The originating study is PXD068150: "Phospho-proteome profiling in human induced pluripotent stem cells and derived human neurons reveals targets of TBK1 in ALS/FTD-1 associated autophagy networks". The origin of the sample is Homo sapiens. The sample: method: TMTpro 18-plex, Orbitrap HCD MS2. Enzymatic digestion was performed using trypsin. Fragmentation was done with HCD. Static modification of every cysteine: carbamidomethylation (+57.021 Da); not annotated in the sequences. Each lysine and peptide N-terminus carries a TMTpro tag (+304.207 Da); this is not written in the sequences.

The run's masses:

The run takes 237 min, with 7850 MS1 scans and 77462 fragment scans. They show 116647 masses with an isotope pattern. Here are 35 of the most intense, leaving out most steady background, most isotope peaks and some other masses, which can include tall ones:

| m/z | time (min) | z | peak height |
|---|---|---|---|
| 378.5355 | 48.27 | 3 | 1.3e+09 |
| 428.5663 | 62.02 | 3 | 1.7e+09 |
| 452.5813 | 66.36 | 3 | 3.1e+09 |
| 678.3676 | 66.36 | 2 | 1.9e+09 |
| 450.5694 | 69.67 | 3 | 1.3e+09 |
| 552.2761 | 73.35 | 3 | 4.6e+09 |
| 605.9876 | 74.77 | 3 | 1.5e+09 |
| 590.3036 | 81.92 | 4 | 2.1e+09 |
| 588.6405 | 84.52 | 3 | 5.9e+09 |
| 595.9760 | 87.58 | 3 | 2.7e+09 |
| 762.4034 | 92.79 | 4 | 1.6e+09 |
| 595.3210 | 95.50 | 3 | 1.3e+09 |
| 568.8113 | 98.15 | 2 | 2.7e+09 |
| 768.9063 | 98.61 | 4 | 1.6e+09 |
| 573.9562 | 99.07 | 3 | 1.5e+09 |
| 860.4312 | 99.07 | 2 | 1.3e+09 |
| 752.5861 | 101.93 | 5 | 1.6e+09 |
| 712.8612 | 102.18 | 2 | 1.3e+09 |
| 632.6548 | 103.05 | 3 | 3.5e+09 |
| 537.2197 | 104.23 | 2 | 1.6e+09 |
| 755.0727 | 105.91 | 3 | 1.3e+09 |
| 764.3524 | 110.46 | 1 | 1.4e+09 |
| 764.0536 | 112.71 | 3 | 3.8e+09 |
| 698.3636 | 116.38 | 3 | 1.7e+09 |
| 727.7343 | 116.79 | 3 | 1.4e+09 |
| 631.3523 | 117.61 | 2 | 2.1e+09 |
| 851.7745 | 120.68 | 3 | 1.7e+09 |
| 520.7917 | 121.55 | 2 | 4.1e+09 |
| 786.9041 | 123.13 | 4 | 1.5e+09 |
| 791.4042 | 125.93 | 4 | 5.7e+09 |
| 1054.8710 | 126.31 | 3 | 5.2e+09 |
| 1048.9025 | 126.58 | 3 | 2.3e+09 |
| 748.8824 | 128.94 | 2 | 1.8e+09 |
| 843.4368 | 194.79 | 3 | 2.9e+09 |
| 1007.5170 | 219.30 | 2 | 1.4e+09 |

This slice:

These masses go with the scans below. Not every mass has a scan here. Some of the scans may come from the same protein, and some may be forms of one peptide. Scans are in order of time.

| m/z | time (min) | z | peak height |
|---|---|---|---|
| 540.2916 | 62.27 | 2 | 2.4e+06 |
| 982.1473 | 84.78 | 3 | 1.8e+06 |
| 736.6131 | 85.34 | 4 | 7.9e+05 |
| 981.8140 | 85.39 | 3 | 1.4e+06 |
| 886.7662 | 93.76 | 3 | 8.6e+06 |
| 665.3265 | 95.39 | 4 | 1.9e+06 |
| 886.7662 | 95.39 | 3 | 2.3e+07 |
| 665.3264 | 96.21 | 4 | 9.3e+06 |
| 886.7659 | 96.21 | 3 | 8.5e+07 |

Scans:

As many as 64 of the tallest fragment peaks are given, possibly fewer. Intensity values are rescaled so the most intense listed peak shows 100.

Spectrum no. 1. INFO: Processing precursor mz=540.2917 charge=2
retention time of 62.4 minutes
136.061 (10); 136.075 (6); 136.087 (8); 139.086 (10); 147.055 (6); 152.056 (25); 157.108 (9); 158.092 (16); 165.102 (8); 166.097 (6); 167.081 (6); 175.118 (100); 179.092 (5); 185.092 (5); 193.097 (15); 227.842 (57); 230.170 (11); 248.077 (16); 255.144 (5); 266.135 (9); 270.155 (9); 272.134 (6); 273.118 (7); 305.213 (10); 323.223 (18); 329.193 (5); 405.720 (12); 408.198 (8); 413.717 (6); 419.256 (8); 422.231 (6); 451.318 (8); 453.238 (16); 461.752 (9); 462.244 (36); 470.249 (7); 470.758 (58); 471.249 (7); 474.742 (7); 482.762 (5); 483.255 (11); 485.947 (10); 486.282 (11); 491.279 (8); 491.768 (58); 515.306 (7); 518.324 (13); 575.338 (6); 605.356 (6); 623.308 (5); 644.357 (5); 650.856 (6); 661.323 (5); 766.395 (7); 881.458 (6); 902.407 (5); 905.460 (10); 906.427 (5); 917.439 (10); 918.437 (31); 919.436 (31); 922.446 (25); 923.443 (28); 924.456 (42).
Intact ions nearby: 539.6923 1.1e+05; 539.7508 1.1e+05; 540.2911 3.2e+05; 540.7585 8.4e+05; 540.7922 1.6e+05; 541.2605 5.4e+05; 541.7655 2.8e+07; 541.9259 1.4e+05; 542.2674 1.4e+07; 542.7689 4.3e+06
Marked peaks:
ion	m/z
y1	175.12
y6	661.32
b1	419.26
b2	518.32
b3	605.36
b6	905.46
y1-H2O	157.11
y1-NH3	158.09
y2-H2O	272.13
y2-NH3	273.12
intact tag	305.21
Proposed peptides:
* NVSGQDR (0.85)
Protein: Trinucleotide repeat-containing gene 6B protein (TNRC6B, Q9UPQ9)

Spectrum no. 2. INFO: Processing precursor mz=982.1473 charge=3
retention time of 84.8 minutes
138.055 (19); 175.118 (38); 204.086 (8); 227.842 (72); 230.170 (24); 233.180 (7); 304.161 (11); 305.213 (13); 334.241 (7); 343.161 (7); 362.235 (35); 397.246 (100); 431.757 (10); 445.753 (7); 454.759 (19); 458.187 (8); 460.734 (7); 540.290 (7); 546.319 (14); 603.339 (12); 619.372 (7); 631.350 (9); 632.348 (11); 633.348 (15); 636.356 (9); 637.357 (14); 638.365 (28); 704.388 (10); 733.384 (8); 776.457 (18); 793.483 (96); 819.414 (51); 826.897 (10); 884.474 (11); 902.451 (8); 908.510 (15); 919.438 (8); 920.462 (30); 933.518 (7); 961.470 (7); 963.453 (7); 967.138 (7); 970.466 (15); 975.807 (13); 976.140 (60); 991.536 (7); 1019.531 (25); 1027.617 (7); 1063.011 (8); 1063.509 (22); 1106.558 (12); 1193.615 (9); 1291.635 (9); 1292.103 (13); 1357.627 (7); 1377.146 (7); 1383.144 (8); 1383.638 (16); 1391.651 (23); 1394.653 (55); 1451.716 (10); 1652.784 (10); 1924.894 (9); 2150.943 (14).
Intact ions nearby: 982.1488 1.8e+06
Marked peaks:
ion	m/z
y1	175.12
y2	304.16
y4	793.48
y4^2+	397.25
y5	908.51
y5^2+	454.76
y7^2+	540.29
y8	1193.62
y11	1451.72
y13	1652.78
y13^2+	826.90
y15^2+	919.44
y16	1924.89
y18^2+	1063.01
b1	362.24
b3	546.32
b4	603.34
b5	704.39
b6	819.41
b7	920.46
b8	1019.53
b9	1106.56
b11	1291.64
b20	2150.94
y4-NH3	776.46
y5-H2O^2+	445.75
b7-H2O	902.45
a1	334.24
a8	991.54
precursor-H2O^3+	975.81
precursor-NH3^3+	976.14
int. PSGT	343.16
int. PSGTD	458.19
int. GKE	619.37
intact tag	305.21
y18^2+ 13C	1063.51
Proposed peptides:
* GPSGTDTVSGQSNSGNNGNN[Deamidated]GKER selected as M+1 (0.90)
Protein: Trinucleotide repeat-containing gene 6B protein (TNRC6B, Q9UPQ9)

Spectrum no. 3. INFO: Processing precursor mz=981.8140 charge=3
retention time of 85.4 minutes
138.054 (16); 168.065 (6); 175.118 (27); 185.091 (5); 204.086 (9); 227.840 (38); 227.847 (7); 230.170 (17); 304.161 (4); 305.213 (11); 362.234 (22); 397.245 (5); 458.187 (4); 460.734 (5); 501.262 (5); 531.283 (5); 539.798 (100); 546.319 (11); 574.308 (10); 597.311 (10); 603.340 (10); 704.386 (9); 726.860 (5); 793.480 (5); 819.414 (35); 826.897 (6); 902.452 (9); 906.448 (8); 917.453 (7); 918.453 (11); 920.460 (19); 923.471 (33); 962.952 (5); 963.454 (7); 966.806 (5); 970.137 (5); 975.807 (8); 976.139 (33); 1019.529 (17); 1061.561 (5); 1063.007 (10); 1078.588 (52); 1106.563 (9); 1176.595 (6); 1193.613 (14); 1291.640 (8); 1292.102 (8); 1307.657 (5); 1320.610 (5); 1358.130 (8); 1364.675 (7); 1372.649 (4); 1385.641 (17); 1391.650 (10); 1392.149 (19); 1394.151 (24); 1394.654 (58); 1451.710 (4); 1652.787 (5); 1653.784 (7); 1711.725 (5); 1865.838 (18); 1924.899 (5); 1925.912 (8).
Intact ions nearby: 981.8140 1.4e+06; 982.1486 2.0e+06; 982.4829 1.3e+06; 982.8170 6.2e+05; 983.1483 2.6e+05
Marked peaks:
ion	m/z
y1	175.12
y2	304.16
y4	793.48
y4^2+	397.25
y7	1078.59
y7^2+	539.80
y8	1193.61
y8^2+	597.31
y9	1307.66
y10	1364.68
y11	1451.71
y13	1652.79
y13^2+	826.90
y16	1924.90
y16^2+	962.95
y18^2+	1063.01
b1	362.23
b3	546.32
b4	603.34
b5	704.39
b6	819.41
b7	920.46
b8	1019.53
b9	1106.56
b11	1291.64
b17	1865.84
y7-NH3	1061.56
y7-NH3^2+	531.28
y8-NH3	1176.60
b7-H2O	902.45
precursor-H2O^3+	975.81
precursor-NH3^3+	976.14
int. PS	185.09
int. PSGTD	458.19
intact tag	305.21
y16^2+ 13C	963.45
y13 13C	1653.78
y16 13C	1925.91
Proposed peptides:
* GPSGTDTVSGQSNSGNN[Deamidated]GNNGKER (0.99)
Protein: Trinucleotide repeat-containing gene 6B protein (TNRC6B, Q9UPQ9)

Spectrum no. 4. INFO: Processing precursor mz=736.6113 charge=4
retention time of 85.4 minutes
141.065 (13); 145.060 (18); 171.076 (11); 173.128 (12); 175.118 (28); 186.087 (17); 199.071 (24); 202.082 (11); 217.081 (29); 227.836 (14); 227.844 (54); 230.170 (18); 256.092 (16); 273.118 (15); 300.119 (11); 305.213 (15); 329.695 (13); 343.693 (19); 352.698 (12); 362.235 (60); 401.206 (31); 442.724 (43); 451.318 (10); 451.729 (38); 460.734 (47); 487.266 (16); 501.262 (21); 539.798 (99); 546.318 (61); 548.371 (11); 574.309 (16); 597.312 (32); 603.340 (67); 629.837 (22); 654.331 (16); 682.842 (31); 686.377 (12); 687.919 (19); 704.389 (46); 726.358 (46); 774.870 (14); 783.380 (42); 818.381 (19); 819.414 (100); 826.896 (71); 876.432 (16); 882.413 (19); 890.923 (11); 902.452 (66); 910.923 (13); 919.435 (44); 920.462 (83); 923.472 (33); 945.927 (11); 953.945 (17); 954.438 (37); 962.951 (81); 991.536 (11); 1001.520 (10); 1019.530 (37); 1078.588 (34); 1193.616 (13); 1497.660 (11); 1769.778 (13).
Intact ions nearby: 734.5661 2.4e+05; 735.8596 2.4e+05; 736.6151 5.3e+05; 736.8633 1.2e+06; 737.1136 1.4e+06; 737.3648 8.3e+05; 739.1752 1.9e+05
The same neutral mass as scan 3, at another charge and at about the same time. The peaks in common include that scan's b8, y1, y7, y7^2+, y8, y8^2+, y13^2+ and y16^2+.
Marked peaks:
ion	m/z
y1	175.12
y7	1078.59
y7^2+	539.80
y8	1193.62
y8^2+	597.31
y9^2+	654.33
y10^2+	682.84
y11^2+	726.36
y12^2+	783.38
y13^2+	826.90
y14^2+	890.92
y15^2+	919.44
y16^2+	962.95
b1	362.24
b3	546.32
b4	603.34
b5	704.39
b6	819.41
b7	920.46
b8	1019.53
y12-NH3^2+	774.87
y13-NH3^2+	818.38
y14-NH3^2+	882.41
y15-NH3^2+	910.92
y16-H2O^2+	953.95
y16-NH3^2+	954.44
b5-H2O	686.38
b7-H2O	902.45
b8-H2O	1001.52
a8	991.54
int. SG	145.06
int. GQ	186.09
int. TD-H2O	199.07
int. SN	202.08
int. TD	217.08
int. SGQ	273.12
intact tag	305.21
Proposed peptides:
* GPSGTDTVSGQSNSGNN[Deamidated]GNNGKER (0.99)
Protein: Trinucleotide repeat-containing gene 6B protein (TNRC6B, Q9UPQ9)

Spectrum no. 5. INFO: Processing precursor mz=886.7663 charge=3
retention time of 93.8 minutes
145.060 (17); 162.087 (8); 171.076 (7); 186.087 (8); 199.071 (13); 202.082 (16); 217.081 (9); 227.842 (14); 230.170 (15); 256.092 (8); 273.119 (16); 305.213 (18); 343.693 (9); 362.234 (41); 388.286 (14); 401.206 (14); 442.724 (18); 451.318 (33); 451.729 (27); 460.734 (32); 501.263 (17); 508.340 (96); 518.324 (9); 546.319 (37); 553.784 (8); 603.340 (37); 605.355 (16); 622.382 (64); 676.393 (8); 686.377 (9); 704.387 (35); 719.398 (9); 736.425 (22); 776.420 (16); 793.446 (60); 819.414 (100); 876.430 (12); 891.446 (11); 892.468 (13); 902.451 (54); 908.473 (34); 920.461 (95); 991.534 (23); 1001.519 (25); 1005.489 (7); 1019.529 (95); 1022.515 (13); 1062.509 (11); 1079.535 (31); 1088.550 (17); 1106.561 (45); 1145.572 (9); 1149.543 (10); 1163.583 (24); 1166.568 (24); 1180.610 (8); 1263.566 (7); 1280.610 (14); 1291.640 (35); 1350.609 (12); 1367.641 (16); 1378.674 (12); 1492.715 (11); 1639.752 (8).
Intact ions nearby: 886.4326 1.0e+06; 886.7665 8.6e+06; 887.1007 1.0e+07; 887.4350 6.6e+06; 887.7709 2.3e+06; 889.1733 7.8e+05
Relative to scan 4, the neutral mass is about 285.14 Da lighter. The peaks in common include scan 4's b1, b3, b4, b5, b6, b7 and b8. Moved by the same mass: that scan's y7 to 793.45 (y5 here), y8 to 908.47 (y6 here).
Marked peaks:
ion	m/z
y1	451.32
y2	508.34
y3	622.38
y4	736.43
y5	793.45
y6	908.47
y7	1022.52
y8	1079.54
y9	1166.57
y10	1280.61
y11	1367.64
y14	1639.75
b1	362.23
b3	546.32
b4	603.34
b5	704.39
b6	819.41
b7	920.46
b8	1019.53
b9	1106.56
b10	1163.58
b11	1291.64
b12	1378.67
b13	1492.72
y3-NH3	605.36
y4-NH3	719.40
y5-NH3	776.42
y6-NH3	891.45
y7-NH3	1005.49
y8-NH3	1062.51
y9-NH3	1149.54
y11-NH3	1350.61
b5-H2O	686.38
b7-H2O	902.45
b8-H2O	1001.52
b9-H2O	1088.55
b10-H2O	1145.57
a3	518.32
a5	676.39
a7	892.47
a8	991.53
int. SG	145.06
int. GQ	186.09
int. TD-H2O	199.07
int. SN	202.08
int. TD	217.08
int. SGQ	273.12
intact tag	305.21
Proposed peptides:
* GPSGTDTVSGQSNSGNN[Deamidated]GNNGK (0.99)
Protein: Trinucleotide repeat-containing gene 6B protein (TNRC6B, Q9UPQ9)

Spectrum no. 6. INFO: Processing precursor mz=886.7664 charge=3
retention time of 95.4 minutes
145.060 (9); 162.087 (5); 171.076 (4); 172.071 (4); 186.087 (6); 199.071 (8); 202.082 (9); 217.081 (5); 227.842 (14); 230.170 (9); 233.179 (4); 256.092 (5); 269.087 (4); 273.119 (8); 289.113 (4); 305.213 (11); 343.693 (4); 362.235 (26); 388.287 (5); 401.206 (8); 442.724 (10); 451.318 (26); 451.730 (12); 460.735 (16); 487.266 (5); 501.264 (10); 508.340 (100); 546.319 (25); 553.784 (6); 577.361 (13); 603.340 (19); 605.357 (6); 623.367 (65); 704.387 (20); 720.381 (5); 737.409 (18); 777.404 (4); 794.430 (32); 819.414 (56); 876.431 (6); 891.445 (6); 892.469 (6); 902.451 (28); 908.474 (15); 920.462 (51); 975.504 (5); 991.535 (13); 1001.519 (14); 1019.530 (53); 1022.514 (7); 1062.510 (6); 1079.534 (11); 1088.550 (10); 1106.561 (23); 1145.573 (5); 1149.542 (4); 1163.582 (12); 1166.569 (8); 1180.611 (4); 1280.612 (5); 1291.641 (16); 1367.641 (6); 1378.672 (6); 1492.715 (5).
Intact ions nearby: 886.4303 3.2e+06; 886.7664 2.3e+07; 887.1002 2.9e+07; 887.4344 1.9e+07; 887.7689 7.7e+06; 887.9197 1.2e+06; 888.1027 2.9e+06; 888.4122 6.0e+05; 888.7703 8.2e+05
The same precursor as scan 5, but 2 min later. A modification may sit on another residue here, which would move the fragments between the two sites. Shared peaks include that scan's y1, y2, y6, y7, y8, y9, y10 and y11.
Marked peaks:
ion	m/z
y1	451.32
y2	508.34
y3	623.37
y4	737.41
y5	794.43
y6	908.47
y7	1022.51
y8	1079.53
y9	1166.57
y10	1280.61
y11	1367.64
b1	362.24
b3	546.32
b4	603.34
b5	704.39
b6	819.41
b7	920.46
b8	1019.53
b9	1106.56
b10	1163.58
b11	1291.64
b12	1378.67
b13	1492.72
y3-H2O	605.36
y4-NH3	720.38
y5-NH3	777.40
y6-NH3	891.45
y8-NH3	1062.51
y9-NH3	1149.54
b7-H2O	902.45
b8-H2O	1001.52
b9-H2O	1088.55
b10-H2O	1145.57
a7	892.47
a8	991.54
int. SG	145.06
int. GN	172.07
int. GQ	186.09
int. TD-H2O	199.07
int. SN	202.08
int. TD	217.08
int. SGQ	273.12
int. SNS	289.11
intact tag	305.21
Proposed peptides:
* GPSGTDTVSGQSNSGNNGNN[Deamidated]GK (0.99)
Protein: Trinucleotide repeat-containing gene 6B protein (TNRC6B, Q9UPQ9)

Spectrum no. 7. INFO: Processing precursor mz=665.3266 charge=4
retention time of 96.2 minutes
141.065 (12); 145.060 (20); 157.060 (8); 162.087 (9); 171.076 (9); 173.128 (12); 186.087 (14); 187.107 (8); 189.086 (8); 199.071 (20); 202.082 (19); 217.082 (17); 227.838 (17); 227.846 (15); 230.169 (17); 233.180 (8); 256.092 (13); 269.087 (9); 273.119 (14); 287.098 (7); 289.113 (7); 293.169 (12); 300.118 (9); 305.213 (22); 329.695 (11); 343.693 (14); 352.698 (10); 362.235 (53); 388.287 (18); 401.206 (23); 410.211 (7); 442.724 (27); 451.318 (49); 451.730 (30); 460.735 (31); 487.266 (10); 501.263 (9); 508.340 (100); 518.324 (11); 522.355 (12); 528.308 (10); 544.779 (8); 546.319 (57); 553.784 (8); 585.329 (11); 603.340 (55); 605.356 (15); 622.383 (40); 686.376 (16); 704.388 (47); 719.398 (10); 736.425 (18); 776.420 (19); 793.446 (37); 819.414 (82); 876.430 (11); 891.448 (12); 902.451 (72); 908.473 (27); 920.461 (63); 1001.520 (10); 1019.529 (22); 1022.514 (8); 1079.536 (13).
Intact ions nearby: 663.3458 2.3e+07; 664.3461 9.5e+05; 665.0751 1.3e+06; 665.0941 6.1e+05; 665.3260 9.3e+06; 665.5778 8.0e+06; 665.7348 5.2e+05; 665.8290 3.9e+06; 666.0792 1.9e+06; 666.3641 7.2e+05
The same neutral mass as scan 6, at another charge. A modification may sit on another residue here, which would move the fragments between the two sites. Recurring here: scan 6's b6, b7, b8, y1, y2, y6, y7 and y8.
Marked peaks:
ion	m/z
y1	451.32
y2	508.34
y3	622.38
y4	736.43
y5	793.45
y6	908.47
y7	1022.51
y8	1079.54
b1	362.24
b3	546.32
b4	603.34
b5	704.39
b6	819.41
b7	920.46
b8	1019.53
y3-NH3	605.36
y4-NH3	719.40
y5-NH3	776.42
y6-NH3	891.45
b3-H2O	528.31
b4-H2O	585.33
b5-H2O	686.38
b7-H2O	902.45
b8-H2O	1001.52
a3	518.32
int. SG	145.06
int. GQ	186.09
int. VS	187.11
int. TD-CO	189.09
int. TD-H2O	199.07
int. SN	202.08
int. TD	217.08
int. SGQ	273.12
int. GNN[Deamidated]	287.10
int. SNS	289.11
intact tag	305.21
Proposed peptides:
* GPSGTDTVSGQSNSGNN[Deamidated]GNNGK (0.98)
Protein: Trinucleotide repeat-containing gene 6B protein (TNRC6B, Q9UPQ9)

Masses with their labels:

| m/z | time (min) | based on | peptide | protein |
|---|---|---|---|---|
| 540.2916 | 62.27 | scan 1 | NVSGQDR | TNRC6B |
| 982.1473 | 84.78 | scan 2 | GPSGTDTVSGQSNSGNNGNN[Deamidated]GKER selected as M+1 | TNRC6B |
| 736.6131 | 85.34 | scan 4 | GPSGTDTVSGQSNSGNN[Deamidated]GNNGKER | TNRC6B |
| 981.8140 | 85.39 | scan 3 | GPSGTDTVSGQSNSGNN[Deamidated]GNNGKER | TNRC6B |
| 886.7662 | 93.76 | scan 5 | GPSGTDTVSGQSNSGNN[Deamidated]GNNGK | TNRC6B |
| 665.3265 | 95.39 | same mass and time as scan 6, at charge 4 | GPSGTDTVSGQSNSGNNGNN[Deamidated]GK | TNRC6B |
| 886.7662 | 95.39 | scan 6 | GPSGTDTVSGQSNSGNNGNN[Deamidated]GK | TNRC6B |
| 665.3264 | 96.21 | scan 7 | GPSGTDTVSGQSNSGNN[Deamidated]GNNGK | TNRC6B |
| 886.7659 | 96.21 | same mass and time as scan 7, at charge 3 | GPSGTDTVSGQSNSGNN[Deamidated]GNNGK | TNRC6B |

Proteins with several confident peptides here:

- Scans 1, 2, 3, 4, 5, 6 and 7: 3 peptides of Trinucleotide repeat-containing gene 6B protein (TNRC6B, Q9UPQ9). These scans cover residues 286-292 and 430-453 of its 1833 residues.